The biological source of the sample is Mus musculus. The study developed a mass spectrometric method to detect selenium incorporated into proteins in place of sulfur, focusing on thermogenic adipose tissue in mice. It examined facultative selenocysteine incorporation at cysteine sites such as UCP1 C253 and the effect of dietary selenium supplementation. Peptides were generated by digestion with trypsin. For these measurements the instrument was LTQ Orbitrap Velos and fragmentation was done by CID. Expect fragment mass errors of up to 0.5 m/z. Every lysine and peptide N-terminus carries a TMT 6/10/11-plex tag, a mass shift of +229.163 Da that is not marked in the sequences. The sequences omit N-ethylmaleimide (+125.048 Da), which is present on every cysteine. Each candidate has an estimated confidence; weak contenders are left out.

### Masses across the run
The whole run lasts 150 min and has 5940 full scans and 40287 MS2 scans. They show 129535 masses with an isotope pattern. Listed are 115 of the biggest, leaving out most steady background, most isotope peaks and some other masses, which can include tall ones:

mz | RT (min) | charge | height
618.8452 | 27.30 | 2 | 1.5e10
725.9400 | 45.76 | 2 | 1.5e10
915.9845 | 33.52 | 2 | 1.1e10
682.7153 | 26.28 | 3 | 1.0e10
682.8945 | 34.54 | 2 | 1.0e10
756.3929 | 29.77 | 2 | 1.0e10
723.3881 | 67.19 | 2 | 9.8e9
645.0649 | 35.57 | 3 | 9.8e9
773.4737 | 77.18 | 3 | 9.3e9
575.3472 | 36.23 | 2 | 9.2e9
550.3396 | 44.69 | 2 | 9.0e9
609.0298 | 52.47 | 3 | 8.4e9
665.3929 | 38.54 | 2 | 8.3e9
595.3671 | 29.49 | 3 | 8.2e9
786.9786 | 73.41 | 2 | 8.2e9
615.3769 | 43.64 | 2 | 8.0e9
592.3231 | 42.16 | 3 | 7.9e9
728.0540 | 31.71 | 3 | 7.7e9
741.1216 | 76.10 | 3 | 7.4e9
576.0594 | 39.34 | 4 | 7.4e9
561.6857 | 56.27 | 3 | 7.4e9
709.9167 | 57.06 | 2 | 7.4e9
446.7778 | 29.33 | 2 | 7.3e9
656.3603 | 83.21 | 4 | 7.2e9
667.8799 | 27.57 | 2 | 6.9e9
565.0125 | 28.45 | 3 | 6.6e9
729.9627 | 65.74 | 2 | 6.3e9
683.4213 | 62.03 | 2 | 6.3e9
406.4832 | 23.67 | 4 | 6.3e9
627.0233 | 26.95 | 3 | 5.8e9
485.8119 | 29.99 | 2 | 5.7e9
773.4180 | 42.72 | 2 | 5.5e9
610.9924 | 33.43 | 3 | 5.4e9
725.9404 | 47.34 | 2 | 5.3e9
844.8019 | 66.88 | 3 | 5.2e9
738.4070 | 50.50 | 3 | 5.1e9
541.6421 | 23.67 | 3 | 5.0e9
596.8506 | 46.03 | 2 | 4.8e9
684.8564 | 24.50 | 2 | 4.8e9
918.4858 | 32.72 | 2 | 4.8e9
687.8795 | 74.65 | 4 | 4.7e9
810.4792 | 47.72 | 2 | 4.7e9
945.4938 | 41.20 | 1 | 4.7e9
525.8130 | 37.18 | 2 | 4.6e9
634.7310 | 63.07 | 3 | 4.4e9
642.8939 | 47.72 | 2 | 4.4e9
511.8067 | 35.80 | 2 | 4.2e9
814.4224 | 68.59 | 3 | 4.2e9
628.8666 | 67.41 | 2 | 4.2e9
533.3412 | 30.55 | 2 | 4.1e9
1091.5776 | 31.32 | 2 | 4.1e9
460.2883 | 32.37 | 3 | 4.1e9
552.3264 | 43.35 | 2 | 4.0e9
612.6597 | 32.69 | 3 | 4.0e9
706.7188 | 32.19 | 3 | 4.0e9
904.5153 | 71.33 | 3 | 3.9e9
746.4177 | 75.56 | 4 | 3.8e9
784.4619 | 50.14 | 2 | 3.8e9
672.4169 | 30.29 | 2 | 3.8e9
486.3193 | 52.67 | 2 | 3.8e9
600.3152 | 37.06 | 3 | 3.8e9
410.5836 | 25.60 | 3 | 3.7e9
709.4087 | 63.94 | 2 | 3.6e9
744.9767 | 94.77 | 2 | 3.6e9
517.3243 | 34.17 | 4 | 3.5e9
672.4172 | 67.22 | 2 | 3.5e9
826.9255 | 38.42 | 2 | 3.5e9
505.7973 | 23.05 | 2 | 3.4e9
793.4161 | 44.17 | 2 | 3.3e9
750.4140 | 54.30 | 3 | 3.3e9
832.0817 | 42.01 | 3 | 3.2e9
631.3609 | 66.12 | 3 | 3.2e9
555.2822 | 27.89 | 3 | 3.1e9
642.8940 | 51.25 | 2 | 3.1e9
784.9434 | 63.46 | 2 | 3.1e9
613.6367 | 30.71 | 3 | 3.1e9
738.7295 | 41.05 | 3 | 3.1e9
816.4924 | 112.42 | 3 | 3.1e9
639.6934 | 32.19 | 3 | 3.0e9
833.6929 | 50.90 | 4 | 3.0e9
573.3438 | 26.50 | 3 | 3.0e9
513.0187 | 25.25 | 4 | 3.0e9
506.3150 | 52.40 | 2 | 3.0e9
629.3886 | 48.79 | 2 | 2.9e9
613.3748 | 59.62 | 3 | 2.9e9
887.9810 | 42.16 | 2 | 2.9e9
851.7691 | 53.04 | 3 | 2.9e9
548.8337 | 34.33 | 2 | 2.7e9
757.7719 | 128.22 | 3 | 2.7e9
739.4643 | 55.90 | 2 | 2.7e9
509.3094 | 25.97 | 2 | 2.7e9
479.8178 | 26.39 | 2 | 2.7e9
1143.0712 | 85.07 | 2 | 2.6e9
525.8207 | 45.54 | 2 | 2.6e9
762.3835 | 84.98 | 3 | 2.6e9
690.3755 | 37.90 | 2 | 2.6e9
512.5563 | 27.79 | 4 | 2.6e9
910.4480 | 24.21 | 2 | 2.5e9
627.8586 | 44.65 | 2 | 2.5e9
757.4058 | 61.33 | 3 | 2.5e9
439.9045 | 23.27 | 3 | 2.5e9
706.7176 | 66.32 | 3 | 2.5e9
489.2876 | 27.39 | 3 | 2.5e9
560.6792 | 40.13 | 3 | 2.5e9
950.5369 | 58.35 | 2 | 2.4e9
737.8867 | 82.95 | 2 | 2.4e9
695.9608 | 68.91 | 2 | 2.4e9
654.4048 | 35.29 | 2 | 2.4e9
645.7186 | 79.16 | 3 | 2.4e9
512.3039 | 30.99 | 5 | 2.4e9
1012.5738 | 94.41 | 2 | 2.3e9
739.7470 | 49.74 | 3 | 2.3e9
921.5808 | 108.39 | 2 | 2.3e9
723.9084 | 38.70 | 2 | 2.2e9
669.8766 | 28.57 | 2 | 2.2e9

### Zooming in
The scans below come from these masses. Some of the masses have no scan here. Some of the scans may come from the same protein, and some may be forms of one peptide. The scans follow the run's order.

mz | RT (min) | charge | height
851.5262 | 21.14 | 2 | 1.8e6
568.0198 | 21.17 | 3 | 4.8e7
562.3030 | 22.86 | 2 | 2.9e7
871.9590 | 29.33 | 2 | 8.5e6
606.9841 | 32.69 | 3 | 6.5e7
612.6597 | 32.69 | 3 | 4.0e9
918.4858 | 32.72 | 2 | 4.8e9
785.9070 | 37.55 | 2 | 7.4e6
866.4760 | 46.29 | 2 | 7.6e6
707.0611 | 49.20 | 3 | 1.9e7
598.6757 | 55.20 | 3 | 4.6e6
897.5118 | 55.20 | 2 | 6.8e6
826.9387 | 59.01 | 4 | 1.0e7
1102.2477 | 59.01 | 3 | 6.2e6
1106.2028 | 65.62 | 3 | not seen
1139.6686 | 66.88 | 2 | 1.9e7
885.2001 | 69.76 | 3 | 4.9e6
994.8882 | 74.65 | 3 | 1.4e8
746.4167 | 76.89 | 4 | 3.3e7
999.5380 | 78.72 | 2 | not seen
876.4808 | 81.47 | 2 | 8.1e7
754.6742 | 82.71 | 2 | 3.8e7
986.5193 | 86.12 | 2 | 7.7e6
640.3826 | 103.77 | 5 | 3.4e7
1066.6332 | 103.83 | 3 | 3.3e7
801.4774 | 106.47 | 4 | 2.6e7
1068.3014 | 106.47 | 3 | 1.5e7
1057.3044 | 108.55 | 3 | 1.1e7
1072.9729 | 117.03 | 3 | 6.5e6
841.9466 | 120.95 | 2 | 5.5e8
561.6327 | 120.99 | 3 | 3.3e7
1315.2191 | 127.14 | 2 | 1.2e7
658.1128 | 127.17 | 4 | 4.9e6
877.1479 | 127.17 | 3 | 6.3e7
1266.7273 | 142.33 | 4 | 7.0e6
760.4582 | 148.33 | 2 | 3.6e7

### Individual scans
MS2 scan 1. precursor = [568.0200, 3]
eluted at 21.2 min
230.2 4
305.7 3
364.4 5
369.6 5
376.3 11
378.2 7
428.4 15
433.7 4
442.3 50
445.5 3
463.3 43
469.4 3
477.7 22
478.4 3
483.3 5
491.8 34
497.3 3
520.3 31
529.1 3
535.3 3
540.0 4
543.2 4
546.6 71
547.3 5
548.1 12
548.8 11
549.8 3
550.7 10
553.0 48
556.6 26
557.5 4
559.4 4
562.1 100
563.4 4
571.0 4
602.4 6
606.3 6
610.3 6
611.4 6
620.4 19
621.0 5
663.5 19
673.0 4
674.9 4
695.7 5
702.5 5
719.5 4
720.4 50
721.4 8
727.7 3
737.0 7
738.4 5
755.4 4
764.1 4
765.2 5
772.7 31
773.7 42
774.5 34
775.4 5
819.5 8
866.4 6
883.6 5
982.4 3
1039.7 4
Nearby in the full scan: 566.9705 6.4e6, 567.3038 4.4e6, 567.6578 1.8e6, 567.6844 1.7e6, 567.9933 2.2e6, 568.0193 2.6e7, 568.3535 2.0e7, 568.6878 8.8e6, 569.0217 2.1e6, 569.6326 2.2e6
Assignment: RQLQQVGTVSK
Estimated confidence: confident
Protein: Mitochondrial amidoxime reducing component 2 (Mtarc2, Q922Q1)
Fragment ions:
y1 376.3
y2 463.3
y4 663.5
y5 720.4
y6 819.5
b4 755.4
b4(2+) 378.2
b5 883.6
b5(2+) 442.3
b6(2+) 491.8
b7 1039.7
b7(2+) 520.3
b8(2+) 571.0
b9(2+) 620.4
y5-H2O 702.5
b2-NH3 497.3
p-H2O(3+) 562.1
y5 13C 721.4

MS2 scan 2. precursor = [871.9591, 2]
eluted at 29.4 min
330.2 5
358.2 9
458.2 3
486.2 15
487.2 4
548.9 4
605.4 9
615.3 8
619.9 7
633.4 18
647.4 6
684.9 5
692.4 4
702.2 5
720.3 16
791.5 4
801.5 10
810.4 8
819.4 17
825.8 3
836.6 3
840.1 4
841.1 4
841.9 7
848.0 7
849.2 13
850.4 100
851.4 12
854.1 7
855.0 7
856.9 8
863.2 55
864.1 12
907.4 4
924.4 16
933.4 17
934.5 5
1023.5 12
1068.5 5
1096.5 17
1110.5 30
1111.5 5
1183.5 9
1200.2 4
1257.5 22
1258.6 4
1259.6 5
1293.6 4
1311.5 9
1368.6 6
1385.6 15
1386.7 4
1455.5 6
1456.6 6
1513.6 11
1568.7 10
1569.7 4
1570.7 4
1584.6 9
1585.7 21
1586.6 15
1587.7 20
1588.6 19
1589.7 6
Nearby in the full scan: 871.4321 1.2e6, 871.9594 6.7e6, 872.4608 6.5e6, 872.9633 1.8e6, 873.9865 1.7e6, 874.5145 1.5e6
Assignment: GAQFSVNYSQGSLR
Estimated confidence: confident
Protein: Quinone oxidoreductase-like protein 2 (Cryzl2, Q3UNZ8)
Fragment ions:
y6 647.4
y7 810.4
y8 924.4
y9 1023.5
y10 1110.5
y11 1257.5
y12 1385.6
b2 358.2
b3 486.2
b4 633.4
b5 720.3
b6 819.4
b7 933.4
b8 1096.5
b9 1183.5
b10 1311.5
b12 1455.5
b13 1568.7
y8-NH3 907.4
b4-H2O 615.3
b5-H2O 702.2
b6-H2O 801.5
b10-H2O 1293.6
a2 330.2
a3 458.2
a4 605.4
a5 692.4
a6 791.5
a8 1068.5
p-H2O(2+) 863.2
b3 13C 487.2
b7 13C 934.5
y10 13C 1111.5
y11 13C 1258.6
y12 13C 1386.7
b13 13C 1569.7

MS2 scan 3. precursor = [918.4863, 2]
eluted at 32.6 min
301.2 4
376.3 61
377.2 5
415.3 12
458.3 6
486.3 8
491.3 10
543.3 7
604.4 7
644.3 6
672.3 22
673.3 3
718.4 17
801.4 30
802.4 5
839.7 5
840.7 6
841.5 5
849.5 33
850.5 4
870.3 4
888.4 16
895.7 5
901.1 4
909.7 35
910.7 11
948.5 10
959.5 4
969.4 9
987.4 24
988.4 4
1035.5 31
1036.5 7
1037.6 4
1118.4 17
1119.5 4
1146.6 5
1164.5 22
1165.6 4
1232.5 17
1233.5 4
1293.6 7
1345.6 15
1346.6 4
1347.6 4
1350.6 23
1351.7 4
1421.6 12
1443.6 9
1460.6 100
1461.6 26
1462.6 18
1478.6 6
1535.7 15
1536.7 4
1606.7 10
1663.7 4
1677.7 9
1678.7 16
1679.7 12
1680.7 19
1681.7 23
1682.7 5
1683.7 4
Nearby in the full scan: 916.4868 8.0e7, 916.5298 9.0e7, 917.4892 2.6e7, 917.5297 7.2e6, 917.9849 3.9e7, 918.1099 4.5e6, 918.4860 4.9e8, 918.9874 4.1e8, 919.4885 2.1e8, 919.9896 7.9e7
Assignment: ANAGEESVMNLDK
Estimated confidence: confident
Protein: Succinate dehydrogenase [ubiquinone] flavoprotein subunit, mitochondrial (Sdha, Q8K2B3)
Fragment ions:
y1 376.3
y2 491.3
y3 604.4
y4 718.4
y5 849.5
y6 948.5
y7 1035.5
y8 1164.5
y9 1293.6
y10 1350.6
y11 1421.6
y12 1535.7
b1 301.2
b2 415.3
b3 486.3
b4 543.3
b5 672.3
b6 801.4
b7 888.4
b8 987.4
b9 1118.4
b10 1232.5
b11 1345.6
b12 1460.6
y8-H2O 1146.6
b7-H2O 870.3
b8-H2O 969.4
b12-NH3 1443.6
a3 458.3
a5 644.3
a8 959.5
p-H2O(2+) 909.7
y1 13C 377.2
b5 13C 673.3
b6 13C 802.4
y5 13C 850.5
b8 13C 988.4
y7 13C 1036.5
b9 13C 1119.5
y8 13C 1165.6
b10 13C 1233.5
b11 13C 1346.6
y10 13C 1351.7
b12 13C 1461.6
y12 13C 1536.7

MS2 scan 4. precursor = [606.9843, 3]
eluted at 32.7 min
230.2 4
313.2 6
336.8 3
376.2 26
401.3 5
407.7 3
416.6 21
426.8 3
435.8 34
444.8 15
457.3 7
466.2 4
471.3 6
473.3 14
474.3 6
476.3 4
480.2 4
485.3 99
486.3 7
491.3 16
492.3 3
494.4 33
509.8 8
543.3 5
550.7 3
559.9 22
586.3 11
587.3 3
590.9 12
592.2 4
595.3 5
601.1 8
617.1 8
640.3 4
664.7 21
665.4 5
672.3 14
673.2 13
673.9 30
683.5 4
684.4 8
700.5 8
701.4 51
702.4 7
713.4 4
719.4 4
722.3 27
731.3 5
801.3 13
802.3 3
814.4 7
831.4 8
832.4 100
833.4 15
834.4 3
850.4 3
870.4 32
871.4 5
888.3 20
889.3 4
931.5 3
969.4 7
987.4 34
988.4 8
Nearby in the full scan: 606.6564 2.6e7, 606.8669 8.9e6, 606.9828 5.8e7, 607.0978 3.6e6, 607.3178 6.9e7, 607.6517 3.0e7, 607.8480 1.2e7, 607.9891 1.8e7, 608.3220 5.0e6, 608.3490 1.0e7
Relative to scan 3, the neutral mass is about 17.03 Da lighter. Recurring here: that scan's b4, b5, b6, b7, b8, y1 and y2. Shifted by that mass: scan 3's y4 to 701.4, y5 to 832.4, y6 to 931.5.
Assignment: ANAGEESVMN[Ammonia-loss]LDK
Estimated confidence: leaning
Protein: Succinate dehydrogenase [ubiquinone] flavoprotein subunit, mitochondrial (Sdha, Q8K2B3), if the peptide is right
Fragment ions:
y1 376.2
y2 491.3
y4 701.4
y5 832.4
y5(2+) 416.6
y6 931.5
y6(2+) 466.2
y7(2+) 509.8
b4 543.3
b5 672.3
b6 801.3
b6(2+) 401.3
b7 888.3
b7(2+) 444.8
b8 987.4
b8(2+) 494.4
b9(2+) 559.9
b11(2+) 664.7
b12(2+) 722.3
y2-H2O 473.3
y3-H2O 586.3
y5-H2O 814.4
b7-H2O 870.4
b7-H2O(2+) 435.8
b8-H2O 969.4
b8-H2O(2+) 485.3
y2 13C 492.3
y4 13C 702.4
b6 13C 802.3
y5 13C 833.4
b7-H2O 13C 871.4
b7 13C 889.3
b8 13C 988.4

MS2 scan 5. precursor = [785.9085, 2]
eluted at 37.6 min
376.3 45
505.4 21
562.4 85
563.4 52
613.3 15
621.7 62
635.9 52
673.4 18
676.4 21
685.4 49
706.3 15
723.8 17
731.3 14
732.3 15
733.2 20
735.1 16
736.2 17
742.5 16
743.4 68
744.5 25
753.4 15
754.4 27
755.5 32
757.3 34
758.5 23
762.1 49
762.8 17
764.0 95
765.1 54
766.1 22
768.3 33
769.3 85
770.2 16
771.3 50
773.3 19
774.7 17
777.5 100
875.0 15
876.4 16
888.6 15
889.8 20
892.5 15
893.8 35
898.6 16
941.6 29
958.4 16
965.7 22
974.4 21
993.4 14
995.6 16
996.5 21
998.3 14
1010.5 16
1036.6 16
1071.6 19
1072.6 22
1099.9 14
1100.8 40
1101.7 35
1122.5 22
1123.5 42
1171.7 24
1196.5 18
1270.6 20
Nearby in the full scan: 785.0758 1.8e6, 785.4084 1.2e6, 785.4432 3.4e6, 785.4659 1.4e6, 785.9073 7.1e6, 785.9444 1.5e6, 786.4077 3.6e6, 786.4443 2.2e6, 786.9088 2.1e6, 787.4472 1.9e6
Assignment: none found

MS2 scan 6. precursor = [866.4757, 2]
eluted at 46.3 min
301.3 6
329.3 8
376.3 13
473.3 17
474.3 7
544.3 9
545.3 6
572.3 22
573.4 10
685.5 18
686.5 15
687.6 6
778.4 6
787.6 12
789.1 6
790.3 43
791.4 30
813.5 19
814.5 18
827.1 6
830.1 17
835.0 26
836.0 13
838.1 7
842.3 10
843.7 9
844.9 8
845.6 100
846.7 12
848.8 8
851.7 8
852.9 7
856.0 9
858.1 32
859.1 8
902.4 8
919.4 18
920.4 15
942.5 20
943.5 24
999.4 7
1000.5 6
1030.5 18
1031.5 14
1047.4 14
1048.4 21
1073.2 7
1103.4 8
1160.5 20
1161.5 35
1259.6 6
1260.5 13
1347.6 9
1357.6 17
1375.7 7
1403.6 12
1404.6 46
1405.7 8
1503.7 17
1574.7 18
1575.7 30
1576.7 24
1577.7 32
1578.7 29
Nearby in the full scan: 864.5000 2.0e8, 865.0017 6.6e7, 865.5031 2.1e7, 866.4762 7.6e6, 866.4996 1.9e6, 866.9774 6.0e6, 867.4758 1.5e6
Assignment: VGSVLQEGCEK
Estimated confidence: confident
Protein: Succinate dehydrogenase [ubiquinone] flavoprotein subunit, mitochondrial (Sdha, Q8K2B3)
Fragment ions:
y1 376.3
y4 790.3
y5 919.4
y6 1047.4
y7 1160.5
y8 1259.6
y10 1403.6
b1 329.3
b3 473.3
b4 572.3
b5 685.5
b6 813.5
b7 942.5
b8 999.4
y5-NH3 902.4
y6-NH3 1030.5
a1 301.3
a4 544.3
b4 13C 573.4
b8 13C 1000.5
y6-NH3 13C 1031.5

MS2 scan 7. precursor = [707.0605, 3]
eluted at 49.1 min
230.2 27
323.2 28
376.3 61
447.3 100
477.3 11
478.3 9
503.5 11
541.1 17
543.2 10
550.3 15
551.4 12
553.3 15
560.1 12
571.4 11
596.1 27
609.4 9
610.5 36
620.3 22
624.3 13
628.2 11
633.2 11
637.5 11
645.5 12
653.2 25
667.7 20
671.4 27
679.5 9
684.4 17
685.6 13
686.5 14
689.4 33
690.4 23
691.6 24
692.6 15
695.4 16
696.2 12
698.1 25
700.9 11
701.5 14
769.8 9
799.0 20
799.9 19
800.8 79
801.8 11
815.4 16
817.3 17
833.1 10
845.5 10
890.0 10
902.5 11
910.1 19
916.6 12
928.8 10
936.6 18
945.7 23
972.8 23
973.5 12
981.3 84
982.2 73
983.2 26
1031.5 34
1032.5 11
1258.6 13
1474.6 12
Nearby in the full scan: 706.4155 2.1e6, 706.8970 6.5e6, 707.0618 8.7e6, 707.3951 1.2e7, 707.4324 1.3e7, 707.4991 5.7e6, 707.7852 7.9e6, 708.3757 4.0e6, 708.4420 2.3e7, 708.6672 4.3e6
Assignment: ANAGE[Methyl]ESVMNLDKLR
Estimated confidence: leaning
Alternatives: ANAGEE[Methyl]SVMNLDKLR - doubtful
Protein: Succinate dehydrogenase [ubiquinone] flavoprotein subunit, mitochondrial (Sdha, Q8K2B3)
Fragment ions (best match):
y3 645.5
y3(2+) 323.2
y7(2+) 560.1
y8(2+) 609.4
y9(2+) 653.2
y12(2+) 817.3
y14(2+) 910.1
b4 543.2
b5 686.5
b6 815.4
b7 902.5
b10(2+) 624.3
b12 1474.6
b13(2+) 916.6
b11-H2O(2+) 671.4

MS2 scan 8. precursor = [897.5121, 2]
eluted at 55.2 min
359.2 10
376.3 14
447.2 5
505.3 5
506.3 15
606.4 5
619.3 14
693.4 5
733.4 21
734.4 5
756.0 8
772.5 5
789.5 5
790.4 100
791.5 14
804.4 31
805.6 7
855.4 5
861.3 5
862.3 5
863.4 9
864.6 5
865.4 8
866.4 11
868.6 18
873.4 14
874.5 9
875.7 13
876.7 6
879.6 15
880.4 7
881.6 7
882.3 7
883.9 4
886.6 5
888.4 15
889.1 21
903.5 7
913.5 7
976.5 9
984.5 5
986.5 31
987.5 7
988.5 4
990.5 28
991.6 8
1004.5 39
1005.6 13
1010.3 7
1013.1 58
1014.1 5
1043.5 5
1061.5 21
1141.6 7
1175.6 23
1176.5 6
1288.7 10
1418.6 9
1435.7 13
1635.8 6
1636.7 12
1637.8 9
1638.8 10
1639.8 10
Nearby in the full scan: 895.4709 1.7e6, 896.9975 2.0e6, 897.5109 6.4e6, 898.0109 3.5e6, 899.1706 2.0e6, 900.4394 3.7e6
Assignment: EFLNASLPSTEK
Estimated confidence: confident
Protein: Gamma-tubulin complex component 5 (Tubgcp5, Q8BKN5)
Fragment ions:
y1 376.3
y2 505.3
y3 606.4
y4 693.4
y5 790.4
y6 903.5
y7 990.5
y8 1061.5
y9 1175.6
y10 1288.7
y11 1435.7
b1 359.2
b2 506.3
b3 619.3
b4 733.4
b5 804.4
b7 1004.5
b11 1418.6
y5-H2O 772.5
y6-NH3 886.6
y8-H2O 1043.5
b6-H2O 873.4
b7-H2O 986.5
a6 863.4
a7 976.5
p-H2O(2+) 888.4
b4 13C 734.4
y5 13C 791.5
b5 13C 805.6
y7 13C 991.6
b7 13C 1005.6
y9 13C 1176.5

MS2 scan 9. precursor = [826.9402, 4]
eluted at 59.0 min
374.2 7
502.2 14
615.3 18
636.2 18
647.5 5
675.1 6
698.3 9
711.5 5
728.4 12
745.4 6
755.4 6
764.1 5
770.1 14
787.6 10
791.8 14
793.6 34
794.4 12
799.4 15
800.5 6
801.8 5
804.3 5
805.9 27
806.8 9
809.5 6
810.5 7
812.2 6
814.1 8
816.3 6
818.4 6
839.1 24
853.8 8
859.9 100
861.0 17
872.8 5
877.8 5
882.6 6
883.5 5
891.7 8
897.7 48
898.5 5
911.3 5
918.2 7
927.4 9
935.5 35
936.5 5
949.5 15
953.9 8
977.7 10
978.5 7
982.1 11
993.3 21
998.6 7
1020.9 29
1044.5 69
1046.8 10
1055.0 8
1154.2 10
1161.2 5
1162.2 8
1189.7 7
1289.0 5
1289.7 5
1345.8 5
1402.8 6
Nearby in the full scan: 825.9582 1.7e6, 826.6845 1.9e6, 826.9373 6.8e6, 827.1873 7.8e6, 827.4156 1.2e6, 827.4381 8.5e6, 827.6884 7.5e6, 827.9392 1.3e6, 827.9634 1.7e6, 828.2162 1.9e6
Assignment: FGGGGDAGSKGPMVSAQESQAQAILQQAR
Estimated confidence: confident
Protein: Collagen alpha-1(V) chain (Col5a1, O88207)
Fragment ions:
y3 374.2
y4 502.2
y5 615.3
y6 728.4
y7 799.4
y8 927.4
y9 998.6
b9 935.5
b15(2+) 882.6
b16(2+) 918.2
b17(2+) 982.1
b18(2+) 1046.8
b20(2+) 1154.2
b21(2+) 1189.7
b24(2+) 1345.8
y15-H2O(2+) 805.9
b14(2+) or y22(3+) 839.1
y7 13C 800.5
b9 13C 936.5

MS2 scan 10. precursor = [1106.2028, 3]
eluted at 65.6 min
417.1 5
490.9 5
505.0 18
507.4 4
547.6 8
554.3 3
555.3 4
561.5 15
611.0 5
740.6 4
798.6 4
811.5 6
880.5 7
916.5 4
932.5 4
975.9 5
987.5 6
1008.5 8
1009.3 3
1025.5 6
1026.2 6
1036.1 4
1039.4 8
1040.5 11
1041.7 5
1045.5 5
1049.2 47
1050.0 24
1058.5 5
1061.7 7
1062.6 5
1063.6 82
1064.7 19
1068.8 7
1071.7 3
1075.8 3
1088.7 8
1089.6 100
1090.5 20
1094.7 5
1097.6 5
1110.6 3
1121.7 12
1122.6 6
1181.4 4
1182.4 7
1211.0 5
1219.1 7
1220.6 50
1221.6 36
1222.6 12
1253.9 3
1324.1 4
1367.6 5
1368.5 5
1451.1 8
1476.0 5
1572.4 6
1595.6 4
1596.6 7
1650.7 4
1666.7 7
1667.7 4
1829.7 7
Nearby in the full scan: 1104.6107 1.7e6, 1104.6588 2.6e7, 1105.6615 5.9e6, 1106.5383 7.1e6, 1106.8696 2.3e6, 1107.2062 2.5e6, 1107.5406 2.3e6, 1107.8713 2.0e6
Assignment: HVNGQDQIVPGLYACGEAACASVHGANR
Estimated confidence: confident
Protein: Succinate dehydrogenase [ubiquinone] flavoprotein subunit, mitochondrial (Sdha, Q8K2B3)
Fragment ions:
y4 417.1
y5 554.3
y8 811.5
y9 1039.4
y10 1110.6
y11 1181.4
y13 1367.6
y14 1595.6
y15 1666.7
y16 1829.7
y19(2+) 1049.2
y22(2+) 1219.1
b6 880.5
b7 1008.5
b7(2+) 505.0
b8 1121.7
b8(2+) 561.5
b9 1220.6
b13 1650.7
b24(2+) 1451.1
y20-H2O(2+) 1089.6
b7 13C 1009.3
b8 13C 1122.6
b9 13C 1221.6
y15 13C 1667.7

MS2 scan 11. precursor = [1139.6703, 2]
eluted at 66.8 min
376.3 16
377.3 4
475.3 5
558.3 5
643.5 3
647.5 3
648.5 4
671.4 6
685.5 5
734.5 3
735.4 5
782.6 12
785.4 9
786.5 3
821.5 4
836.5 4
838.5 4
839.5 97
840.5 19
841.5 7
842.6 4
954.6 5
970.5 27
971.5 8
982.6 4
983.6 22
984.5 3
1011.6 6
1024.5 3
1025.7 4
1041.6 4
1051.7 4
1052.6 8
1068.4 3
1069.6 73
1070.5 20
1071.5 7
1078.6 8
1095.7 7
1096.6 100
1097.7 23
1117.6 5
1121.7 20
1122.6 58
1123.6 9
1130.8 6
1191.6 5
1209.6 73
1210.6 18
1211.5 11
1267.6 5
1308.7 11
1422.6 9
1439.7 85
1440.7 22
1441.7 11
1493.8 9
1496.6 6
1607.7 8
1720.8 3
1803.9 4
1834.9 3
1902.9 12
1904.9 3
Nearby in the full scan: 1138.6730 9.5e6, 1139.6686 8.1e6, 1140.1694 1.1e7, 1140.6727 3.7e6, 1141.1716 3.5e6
Assignment: TLNINGQVPTGDGPPLVK
Estimated confidence: confident
Protein: Protein 4.1 (Epb41, P48193)
Fragment ions:
y1 376.3
y2 475.3
y4 685.5
y5 782.6
y6 839.5
y7 954.6
y8 1011.6
y10 1209.6
y11 1308.7
y13 1493.8
y14 1607.7
y15 1720.8
y16 1834.9
b3 558.3
b4 671.4
b5 785.4
b7 970.5
b8 1069.6
b10 1267.6
b12 1439.7
b13 1496.6
b16 1803.9
b17 1902.9
y6-H2O 821.5
y9-NH3 1095.7
y10-H2O 1191.6
b8-H2O 1051.7
b8-NH3 1052.6
b12-NH3 1422.6
a4 643.5
a8 1041.6
p-H2O(2+) 1130.8
y1 13C 377.3
b5 13C 786.5
y6 13C 840.5
b7 13C 971.5
b8 13C 1070.5
y10 13C 1210.6
b12 13C 1440.7

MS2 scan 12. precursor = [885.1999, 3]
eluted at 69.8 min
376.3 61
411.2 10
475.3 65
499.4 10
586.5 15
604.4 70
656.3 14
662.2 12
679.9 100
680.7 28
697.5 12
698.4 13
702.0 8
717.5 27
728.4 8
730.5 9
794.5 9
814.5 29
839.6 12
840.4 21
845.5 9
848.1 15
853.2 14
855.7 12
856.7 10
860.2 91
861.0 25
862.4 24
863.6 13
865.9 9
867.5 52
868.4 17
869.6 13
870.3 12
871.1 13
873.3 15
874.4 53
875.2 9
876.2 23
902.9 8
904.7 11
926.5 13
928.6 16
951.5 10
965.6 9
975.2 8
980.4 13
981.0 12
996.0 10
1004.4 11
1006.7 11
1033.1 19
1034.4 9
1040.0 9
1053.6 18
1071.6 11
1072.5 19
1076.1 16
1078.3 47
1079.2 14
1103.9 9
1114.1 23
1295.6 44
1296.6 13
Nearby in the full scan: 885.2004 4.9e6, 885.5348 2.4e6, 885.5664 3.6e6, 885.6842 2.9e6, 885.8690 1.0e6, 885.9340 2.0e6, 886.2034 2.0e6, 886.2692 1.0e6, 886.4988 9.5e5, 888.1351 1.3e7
Assignment: VGIPVVAVESDPKQLDTAK
Estimated confidence: confident
Protein: Peroxisomal bifunctional enzyme (Ehhadh, Q9DBM2)
Fragment ions:
y1 376.3
y6 904.7
y8(2+) 679.9
y11(2+) 845.5
y14(2+) 980.4
y16(2+) 1078.3
b3 499.4
b6 794.5
b11 1295.6
b15(2+) 996.0
b16(2+) 1053.6
b11 13C 1296.6

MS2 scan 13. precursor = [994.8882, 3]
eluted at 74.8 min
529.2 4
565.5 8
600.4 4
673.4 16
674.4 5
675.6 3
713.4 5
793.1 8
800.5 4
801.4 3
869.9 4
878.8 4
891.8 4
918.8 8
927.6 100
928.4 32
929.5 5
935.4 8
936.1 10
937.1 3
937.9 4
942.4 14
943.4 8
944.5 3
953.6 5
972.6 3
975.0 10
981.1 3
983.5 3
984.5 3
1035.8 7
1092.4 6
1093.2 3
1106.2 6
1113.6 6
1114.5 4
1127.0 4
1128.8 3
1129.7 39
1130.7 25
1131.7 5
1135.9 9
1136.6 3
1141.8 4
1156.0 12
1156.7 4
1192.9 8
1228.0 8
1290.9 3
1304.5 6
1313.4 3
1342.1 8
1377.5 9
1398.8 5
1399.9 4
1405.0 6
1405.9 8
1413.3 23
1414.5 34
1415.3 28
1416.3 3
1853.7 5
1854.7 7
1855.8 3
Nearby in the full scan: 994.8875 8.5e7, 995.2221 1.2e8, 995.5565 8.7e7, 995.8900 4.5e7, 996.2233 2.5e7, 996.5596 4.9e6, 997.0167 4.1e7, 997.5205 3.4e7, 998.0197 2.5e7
Assignment: ACALSIAESCRPGDKVPSIK
Estimated confidence: confident
Protein: Succinate dehydrogenase [ubiquinone] flavoprotein subunit, mitochondrial (Sdha, Q8K2B3)
Fragment ions:
y4 673.4
y6 1129.7
y6(2+) 565.5
y9 1398.8
y14(2+) 1035.8
y15(2+) 1092.4
y16(2+) 1135.9
b2 529.2
b3 600.4
b4 713.4
b5 800.5
b7 984.5
b8 1113.6
b11(2+) 793.1
b14 1853.7
b14(2+) 927.6
b15(2+) 1106.2
b16(2+) 1156.0
y4 13C 674.4
b8 13C 1114.5
y6 13C 1130.7
y9 13C 1399.9
b14 13C 1854.7

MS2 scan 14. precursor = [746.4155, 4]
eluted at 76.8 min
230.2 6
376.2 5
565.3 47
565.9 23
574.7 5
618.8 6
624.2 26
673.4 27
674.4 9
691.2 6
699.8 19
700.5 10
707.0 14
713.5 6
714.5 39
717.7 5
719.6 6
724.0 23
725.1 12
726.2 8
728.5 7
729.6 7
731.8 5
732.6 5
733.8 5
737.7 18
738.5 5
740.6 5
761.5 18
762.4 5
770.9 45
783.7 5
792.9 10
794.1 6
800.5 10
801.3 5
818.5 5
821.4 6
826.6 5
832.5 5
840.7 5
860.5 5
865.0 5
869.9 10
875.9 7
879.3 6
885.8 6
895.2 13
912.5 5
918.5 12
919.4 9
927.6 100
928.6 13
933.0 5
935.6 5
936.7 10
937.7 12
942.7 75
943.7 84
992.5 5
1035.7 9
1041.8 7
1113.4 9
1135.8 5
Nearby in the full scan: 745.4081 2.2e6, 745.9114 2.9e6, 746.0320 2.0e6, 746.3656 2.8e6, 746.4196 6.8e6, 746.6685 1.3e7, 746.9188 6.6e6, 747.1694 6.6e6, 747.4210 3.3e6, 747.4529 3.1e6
The same neutral mass as scan 13, at another charge, but 2 min later. The peaks in common include scan 13's b5, b8, b11(2+), b14(2+), y4, y6(2+), y14(2+) and y16(2+).
Assignment: ACALSIAESCRPGDKVPSIK
Estimated confidence: confident
Protein: Succinate dehydrogenase [ubiquinone] flavoprotein subunit, mitochondrial (Sdha, Q8K2B3)
Fragment ions:
y1 376.2
y4 673.4
y6(2+) 565.3
y12(2+) 935.6
y12(3+) 624.2
y14(2+) 1035.7
y16(2+) 1135.8
y19(3+) 895.2
b4 713.5
b5 800.5
b8 1113.4
b10(2+) 714.5
b11(2+) 792.9
b14(2+) 927.6
b15(3+) 737.7
b16(3+) 770.9
b14-H2O(2+) 918.5
b13(2+) or b19(3+) 869.9
y4 13C 674.4
b5 13C 801.3

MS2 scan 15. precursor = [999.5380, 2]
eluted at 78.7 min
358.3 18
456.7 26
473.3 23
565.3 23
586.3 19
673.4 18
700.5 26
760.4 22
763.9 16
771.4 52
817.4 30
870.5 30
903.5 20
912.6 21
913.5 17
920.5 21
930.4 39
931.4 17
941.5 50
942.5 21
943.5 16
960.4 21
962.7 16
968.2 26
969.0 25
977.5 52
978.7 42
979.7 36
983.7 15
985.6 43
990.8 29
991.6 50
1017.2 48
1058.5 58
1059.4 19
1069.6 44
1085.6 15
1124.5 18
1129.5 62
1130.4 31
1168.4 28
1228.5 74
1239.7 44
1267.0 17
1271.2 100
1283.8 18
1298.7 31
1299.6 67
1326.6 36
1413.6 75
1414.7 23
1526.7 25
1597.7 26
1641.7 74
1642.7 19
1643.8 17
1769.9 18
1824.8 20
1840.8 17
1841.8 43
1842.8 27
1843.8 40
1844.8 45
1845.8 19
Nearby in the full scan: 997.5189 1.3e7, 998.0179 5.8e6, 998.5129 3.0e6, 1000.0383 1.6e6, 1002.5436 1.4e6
Assignment: GGGAQSQRGTPGAGGAGRAR
Estimated confidence: tentative
Protein: Leukocyte receptor cluster member 8 homolog (Leng8, Q8CBY3), if the peptide is right
Fragment ions:
y16 1526.7
y16(2+) 763.9
y17 1597.7
b10 1129.5
b10(2+) 565.3
b12 1283.8
b19(2+) 912.6
p-H2O(2+) 990.8
b10 13C 1130.4

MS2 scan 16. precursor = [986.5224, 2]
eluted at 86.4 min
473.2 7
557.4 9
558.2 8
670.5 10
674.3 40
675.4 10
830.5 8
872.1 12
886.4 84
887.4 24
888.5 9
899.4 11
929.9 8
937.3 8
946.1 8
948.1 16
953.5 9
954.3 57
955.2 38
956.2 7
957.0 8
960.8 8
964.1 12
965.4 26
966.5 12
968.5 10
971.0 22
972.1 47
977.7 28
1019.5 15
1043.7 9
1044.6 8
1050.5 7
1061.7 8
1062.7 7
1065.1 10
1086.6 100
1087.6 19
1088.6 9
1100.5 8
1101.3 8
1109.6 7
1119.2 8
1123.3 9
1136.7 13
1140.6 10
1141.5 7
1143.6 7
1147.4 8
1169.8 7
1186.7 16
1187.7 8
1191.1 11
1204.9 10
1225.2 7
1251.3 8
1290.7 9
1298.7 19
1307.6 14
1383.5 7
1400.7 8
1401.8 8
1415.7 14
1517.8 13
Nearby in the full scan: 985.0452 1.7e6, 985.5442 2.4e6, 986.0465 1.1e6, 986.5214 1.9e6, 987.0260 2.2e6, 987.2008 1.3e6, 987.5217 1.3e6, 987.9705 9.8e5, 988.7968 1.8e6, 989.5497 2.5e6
Assignment: CVLTTVDPDTGIIDR
Estimated confidence: fairly confident
Protein: Mitochondrial amidoxime reducing component 2 (Mtarc2, Q922Q1)
Fragment ions:
y6 674.3
y8 886.4
y10 1100.5
y13 1415.7
b2 557.4
b3 670.5
b7 1086.6
b9 1298.7
b6-H2O 953.5
p-H2O(2+) 977.7
y6 13C 675.4
y8 13C 887.4
b7 13C 1087.6

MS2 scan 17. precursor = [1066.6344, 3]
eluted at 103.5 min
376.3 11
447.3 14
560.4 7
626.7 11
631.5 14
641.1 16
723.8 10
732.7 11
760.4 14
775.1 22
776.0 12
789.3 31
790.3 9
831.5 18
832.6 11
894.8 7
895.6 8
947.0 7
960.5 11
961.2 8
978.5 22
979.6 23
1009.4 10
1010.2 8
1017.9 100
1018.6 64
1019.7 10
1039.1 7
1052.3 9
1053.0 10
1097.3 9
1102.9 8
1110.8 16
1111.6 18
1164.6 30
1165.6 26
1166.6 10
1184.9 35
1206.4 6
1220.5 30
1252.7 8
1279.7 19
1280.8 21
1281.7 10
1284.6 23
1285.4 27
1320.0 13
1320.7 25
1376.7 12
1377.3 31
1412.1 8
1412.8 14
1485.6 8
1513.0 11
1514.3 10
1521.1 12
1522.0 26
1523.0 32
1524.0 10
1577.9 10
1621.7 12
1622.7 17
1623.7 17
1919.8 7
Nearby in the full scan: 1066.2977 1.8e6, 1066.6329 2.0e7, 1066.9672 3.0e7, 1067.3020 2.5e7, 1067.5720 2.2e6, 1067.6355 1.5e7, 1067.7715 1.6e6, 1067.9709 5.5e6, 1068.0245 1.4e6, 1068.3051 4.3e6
Assignment: RILNKPVPSLPNMDSVFAEAIAK
Estimated confidence: confident
Protein: Peroxisomal bifunctional enzyme (Ehhadh, Q9DBM2)
Fragment ions:
y1 376.3
y2 447.3
y3 560.4
y4 631.5
y5 760.4
y6 831.5
y7 978.5
y9 1164.6
y10 1279.7
y13 1621.7
b9(2+) 732.7
b10(2+) 789.3
b14(2+) 1017.9
b16(2+) 1110.8
b20(2+) 1320.0
b22(2+) 1412.1
b15-H2O(2+) 1052.3
y17(2+) or b14-NH3(2+) 1009.4
b19(2+) or y20-H2O(2+) 1284.6
b21(2+) or b8 1376.7
y6 13C 832.6
y9 13C 1165.6

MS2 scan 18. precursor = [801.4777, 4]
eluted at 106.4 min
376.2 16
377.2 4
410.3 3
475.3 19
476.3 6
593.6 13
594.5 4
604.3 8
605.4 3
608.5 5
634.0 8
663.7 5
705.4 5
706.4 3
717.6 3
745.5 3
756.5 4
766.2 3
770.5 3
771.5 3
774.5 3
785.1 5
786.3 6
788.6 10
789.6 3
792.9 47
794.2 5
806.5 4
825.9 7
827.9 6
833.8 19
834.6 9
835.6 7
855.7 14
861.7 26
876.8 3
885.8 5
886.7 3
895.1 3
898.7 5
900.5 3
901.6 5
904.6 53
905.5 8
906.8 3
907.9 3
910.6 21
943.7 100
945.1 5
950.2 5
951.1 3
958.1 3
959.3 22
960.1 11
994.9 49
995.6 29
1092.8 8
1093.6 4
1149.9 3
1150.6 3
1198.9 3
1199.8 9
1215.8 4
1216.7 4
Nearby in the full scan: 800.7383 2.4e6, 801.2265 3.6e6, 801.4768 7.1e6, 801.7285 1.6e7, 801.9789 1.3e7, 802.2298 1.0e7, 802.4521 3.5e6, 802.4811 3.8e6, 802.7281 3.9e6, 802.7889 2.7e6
Assignment: VETGVLKPGMVVTFAPVNVTTEVK
Estimated confidence: confident
Protein: Elongation factor 1-alpha 1 (Eef1a1, P10126)
Fragment ions:
y1 376.2
y2 475.3
y3 604.3
y4 705.4
y5 806.5
y9 1215.8
y18(3+) 792.9
b7(2+) 593.6
b13(2+) 885.8
b14(2+) 959.3
b15(2+) 994.9
b17(2+) 1092.8
y1 13C 377.2
y2 13C 476.3
y3 13C 605.4
y4 13C 706.4
y9 13C 1216.7

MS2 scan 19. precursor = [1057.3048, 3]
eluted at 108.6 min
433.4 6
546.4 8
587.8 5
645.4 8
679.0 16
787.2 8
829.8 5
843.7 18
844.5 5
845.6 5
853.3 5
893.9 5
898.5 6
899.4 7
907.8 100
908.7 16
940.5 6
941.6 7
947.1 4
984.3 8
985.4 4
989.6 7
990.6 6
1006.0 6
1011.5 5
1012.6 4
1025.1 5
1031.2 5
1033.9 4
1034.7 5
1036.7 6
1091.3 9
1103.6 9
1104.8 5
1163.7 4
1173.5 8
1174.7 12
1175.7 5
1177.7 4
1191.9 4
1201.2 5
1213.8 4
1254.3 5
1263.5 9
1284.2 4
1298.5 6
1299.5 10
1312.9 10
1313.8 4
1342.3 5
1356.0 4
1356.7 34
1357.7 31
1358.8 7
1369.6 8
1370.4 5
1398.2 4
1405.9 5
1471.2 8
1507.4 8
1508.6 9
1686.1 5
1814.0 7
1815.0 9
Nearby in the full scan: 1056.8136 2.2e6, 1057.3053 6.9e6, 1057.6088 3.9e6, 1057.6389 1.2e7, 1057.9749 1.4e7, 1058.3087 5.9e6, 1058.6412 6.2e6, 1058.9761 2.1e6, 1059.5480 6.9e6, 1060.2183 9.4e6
Assignment: MTLELKPLSTLQPGVNSGTVVLGK
Estimated confidence: confident
Protein: Tetratricopeptide repeat protein 5 (Ttc5, Q99LG4)
Fragment ions:
y2 433.4
y3 546.4
y4 645.4
y8 989.6
y9 1103.6
y12 1356.7
y12(2+) 679.0
y21(2+) 1298.5
b6 1174.7
b6(2+) 587.8
b10(2+) 787.2
b11 1686.1
b11(2+) 843.7
b12 1814.0
b12(2+) 907.8
b16(2+) 1091.3
b19(2+) 1213.8
b20(2+) 1263.5
b21(2+) 1312.9
b12-H2O(2+) 898.5
b13-H2O(2+) 947.1
b15-H2O(2+) 1025.1
b20-H2O(2+) 1254.3
b6 13C 1175.7
y12 13C 1357.7
b12 13C 1815.0

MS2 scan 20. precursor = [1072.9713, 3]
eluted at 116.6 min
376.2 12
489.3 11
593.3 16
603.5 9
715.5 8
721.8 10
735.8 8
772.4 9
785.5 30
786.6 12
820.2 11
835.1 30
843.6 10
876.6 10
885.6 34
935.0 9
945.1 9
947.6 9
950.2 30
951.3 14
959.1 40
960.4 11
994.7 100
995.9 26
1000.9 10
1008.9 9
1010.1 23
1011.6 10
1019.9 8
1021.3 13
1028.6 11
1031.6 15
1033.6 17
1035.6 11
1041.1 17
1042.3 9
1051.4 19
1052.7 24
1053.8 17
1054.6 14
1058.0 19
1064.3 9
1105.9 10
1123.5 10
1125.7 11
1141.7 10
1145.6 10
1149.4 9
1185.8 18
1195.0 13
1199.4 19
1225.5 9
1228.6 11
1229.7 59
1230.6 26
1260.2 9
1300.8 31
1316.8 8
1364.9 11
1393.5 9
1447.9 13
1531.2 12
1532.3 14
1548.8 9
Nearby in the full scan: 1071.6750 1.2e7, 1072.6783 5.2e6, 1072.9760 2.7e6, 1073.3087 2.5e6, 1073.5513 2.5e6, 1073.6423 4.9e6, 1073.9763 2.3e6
Assignment: none found

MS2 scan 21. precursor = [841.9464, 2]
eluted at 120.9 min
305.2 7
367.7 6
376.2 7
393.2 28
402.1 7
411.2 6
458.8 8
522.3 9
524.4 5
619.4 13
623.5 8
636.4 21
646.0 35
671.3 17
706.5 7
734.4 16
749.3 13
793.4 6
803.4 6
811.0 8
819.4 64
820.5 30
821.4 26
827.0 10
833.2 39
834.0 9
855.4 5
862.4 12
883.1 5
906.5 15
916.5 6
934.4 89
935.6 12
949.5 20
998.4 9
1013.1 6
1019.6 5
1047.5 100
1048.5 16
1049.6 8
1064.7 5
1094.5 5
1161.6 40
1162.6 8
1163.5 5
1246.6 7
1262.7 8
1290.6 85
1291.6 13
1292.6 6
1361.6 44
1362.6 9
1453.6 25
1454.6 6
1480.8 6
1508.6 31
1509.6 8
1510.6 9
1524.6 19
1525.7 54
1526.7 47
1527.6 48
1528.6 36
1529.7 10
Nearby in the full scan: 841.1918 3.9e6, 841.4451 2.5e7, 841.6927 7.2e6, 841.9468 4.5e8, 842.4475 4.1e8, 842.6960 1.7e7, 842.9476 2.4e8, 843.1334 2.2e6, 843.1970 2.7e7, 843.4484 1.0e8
Assignment: CLYSLINEAFR
Estimated confidence: confident
Protein: Peroxisomal bifunctional enzyme (Ehhadh, Q9DBM2)
Fragment ions:
y3 393.2
y4 522.3
y5 636.4
y6 749.3
y7 862.4
y8 949.5
b3 734.4
b4 821.4
b5 934.4
b6 1047.5
b7 1161.6
b8 1290.6
b9 1361.6
b10 1508.6
y2-NH3 305.2
y3-NH3 376.2
y9-H2O 1094.5
b4-H2O 803.4
b5-H2O 916.5
a3 706.5
a4 793.4
a5 906.5
a6 1019.6
a8 1262.7
a10 1480.8
p-H2O(2+) 833.2
b5 13C 935.6
b6 13C 1048.5
b7 13C 1162.6
b8 13C 1291.6
b9 13C 1362.6
b10 13C 1509.6

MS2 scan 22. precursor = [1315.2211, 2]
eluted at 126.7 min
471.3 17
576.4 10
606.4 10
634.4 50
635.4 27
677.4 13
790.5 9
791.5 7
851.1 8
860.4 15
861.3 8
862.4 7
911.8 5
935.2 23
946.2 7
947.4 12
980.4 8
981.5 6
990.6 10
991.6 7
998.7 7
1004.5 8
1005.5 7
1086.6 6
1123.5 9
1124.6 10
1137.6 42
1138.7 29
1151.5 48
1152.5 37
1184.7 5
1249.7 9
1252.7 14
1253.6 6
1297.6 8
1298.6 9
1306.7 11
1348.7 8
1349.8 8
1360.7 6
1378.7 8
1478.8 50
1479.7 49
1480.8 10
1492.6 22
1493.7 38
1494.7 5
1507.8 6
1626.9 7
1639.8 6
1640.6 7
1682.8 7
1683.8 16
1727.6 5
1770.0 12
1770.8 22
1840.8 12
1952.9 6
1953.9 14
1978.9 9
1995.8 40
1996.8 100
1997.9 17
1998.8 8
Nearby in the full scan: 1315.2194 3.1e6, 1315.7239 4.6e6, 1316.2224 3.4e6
Assignment: QLYPESGFPEDFSILTTVK
Estimated confidence: confident
Protein: Collagen alpha-1(V) chain (Col5a1, O88207)
Fragment ions:
y3 576.4
y4 677.4
y5 790.5
y7 990.6
y8 1137.6
y9 1252.7
y11 1478.8
y13 1682.8
y14 1770.0
y16 1995.8
y16(2+) 998.7
b2 471.3
b3 634.4
b5 860.4
b6 947.4
b7 1004.5
b8 1151.5
b11 1492.6
b12 1639.8
b15 1952.9
b10-NH3 1360.7
a3 606.4
a8 1123.5
b3 13C 635.4
b5 13C 861.3
y7 13C 991.6
y8 13C 1138.7
b8 13C 1152.5
y9 13C 1253.6
y11 13C 1479.7
b12 13C 1640.6

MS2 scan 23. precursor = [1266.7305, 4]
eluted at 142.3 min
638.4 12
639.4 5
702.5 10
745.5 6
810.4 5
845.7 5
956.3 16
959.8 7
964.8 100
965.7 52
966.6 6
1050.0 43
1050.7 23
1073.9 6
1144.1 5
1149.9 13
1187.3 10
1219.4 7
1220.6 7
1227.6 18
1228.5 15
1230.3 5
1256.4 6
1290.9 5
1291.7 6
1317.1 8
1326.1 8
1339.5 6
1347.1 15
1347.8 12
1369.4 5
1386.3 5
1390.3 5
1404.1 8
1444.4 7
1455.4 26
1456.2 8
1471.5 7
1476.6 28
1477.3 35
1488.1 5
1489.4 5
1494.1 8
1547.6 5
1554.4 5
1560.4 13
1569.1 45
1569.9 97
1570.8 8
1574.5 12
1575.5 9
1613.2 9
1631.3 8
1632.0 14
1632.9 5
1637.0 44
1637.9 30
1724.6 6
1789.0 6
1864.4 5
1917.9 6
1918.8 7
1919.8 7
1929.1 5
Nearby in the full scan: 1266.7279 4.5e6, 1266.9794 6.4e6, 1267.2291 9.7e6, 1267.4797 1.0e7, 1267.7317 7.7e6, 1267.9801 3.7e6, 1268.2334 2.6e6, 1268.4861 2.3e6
Assignment: KDGSASGTTLLEALDCILPPTRPTDKPLRLPLQDVYK
Estimated confidence: fairly confident
Protein: Elongation factor 1-alpha 1 (Eef1a1, P10126)
Fragment ions:
y3 638.4
y12(2+) 964.8
y19(2+) 1347.1
y22(3+) 1050.0
y23(2+) 1631.3
b2 702.5
b11(2+) 745.5
b13(2+) 845.7
b15 1917.9
b15(2+) 959.8
b25(2+) 1569.1
y3 13C 639.4
b15 13C 1918.8

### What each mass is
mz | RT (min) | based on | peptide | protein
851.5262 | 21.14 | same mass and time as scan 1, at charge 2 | RQLQQVGTVSK | Mtarc2
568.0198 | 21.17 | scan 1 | RQLQQVGTVSK | Mtarc2
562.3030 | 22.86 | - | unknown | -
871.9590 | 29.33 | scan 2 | GAQFSVNYSQGSLR | Cryzl2
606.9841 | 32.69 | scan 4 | ANAGEESVMN[Ammonia-loss]LDK (uncertain) | Sdha, if the peptide is right
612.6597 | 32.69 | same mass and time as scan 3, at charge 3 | ANAGEESVMNLDK | Sdha
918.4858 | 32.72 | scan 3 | ANAGEESVMNLDK | Sdha
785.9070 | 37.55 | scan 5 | unknown | -
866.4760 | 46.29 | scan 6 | VGSVLQEGCEK | Sdha
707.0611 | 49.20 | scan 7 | ANAGE[Methyl]ESVMNLDKLR (site uncertain) | Sdha
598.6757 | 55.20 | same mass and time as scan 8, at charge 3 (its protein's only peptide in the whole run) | EFLNASLPSTEK | Tubgcp5 (rests on one peptide)
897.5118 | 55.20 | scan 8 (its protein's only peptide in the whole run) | EFLNASLPSTEK | Tubgcp5 (rests on one peptide)
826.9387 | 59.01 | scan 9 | FGGGGDAGSKGPMVSAQESQAQAILQQAR | Col5a1
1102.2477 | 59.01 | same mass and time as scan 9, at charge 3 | FGGGGDAGSKGPMVSAQESQAQAILQQAR | Col5a1
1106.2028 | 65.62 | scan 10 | HVNGQDQIVPGLYACGEAACASVHGANR | Sdha
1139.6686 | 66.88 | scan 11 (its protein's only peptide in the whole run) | TLNINGQVPTGDGPPLVK | Epb41 (rests on one peptide)
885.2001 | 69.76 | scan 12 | VGIPVVAVESDPKQLDTAK | Ehhadh
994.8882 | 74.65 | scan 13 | ACALSIAESCRPGDKVPSIK | Sdha
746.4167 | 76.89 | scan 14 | ACALSIAESCRPGDKVPSIK | Sdha
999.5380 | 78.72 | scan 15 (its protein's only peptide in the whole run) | GGGAQSQRGTPGAGGAGRAR (only a guess) | Leng8, if the peptide is right (rests on one peptide)
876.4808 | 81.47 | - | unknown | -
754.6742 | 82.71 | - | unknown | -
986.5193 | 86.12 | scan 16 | CVLTTVDPDTGIIDR | Mtarc2
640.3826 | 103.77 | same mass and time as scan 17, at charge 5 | RILNKPVPSLPNMDSVFAEAIAK | Ehhadh
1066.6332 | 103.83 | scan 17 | RILNKPVPSLPNMDSVFAEAIAK | Ehhadh
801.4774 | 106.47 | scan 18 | VETGVLKPGMVVTFAPVNVTTEVK | Eef1a1
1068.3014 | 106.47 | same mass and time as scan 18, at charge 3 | VETGVLKPGMVVTFAPVNVTTEVK | Eef1a1
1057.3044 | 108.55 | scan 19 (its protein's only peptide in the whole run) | MTLELKPLSTLQPGVNSGTVVLGK | Ttc5 (rests on one peptide)
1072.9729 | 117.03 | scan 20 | unknown | -
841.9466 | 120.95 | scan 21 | CLYSLINEAFR | Ehhadh
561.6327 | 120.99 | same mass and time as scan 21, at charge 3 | CLYSLINEAFR | Ehhadh
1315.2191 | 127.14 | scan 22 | QLYPESGFPEDFSILTTVK | Col5a1
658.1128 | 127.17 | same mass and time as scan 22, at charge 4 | QLYPESGFPEDFSILTTVK | Col5a1
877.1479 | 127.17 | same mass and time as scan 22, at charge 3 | QLYPESGFPEDFSILTTVK | Col5a1
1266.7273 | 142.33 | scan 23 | KDGSASGTTLLEALDCILPPTRPTDKPLRLPLQDVYK | Eef1a1
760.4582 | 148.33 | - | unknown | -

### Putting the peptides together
- Scans 1 and 16: 2 peptides of Mitochondrial amidoxime reducing component 2 (Mtarc2, Q922Q1). These scans cover residues 49-59 and 274-288 of its 338 residues.
- Scans 3, 6, 7, 10, 13 and 14: 5 peptides of Succinate dehydrogenase [ubiquinone] flavoprotein subunit, mitochondrial (Sdha, Q8K2B3). These scans cover residues 424-451, 466-500 and 528-538 of its 664 residues. Scan 4 may belong here too.
- Scans 9 and 22: 2 peptides of Collagen alpha-1(V) chain (Col5a1, O88207). These scans cover residues 89-107 and 526-554 of its 1838 residues.
- Scans 12, 17 and 21: 3 peptides of Peroxisomal bifunctional enzyme (Ehhadh, Q9DBM2). These scans cover residues 195-217, 317-335 and 618-628 of its 718 residues.
- Scans 18 and 23: 2 peptides of Elongation factor 1-alpha 1 (Eef1a1, P10126). These scans cover residues 219-255 and 267-290 of its 462 residues.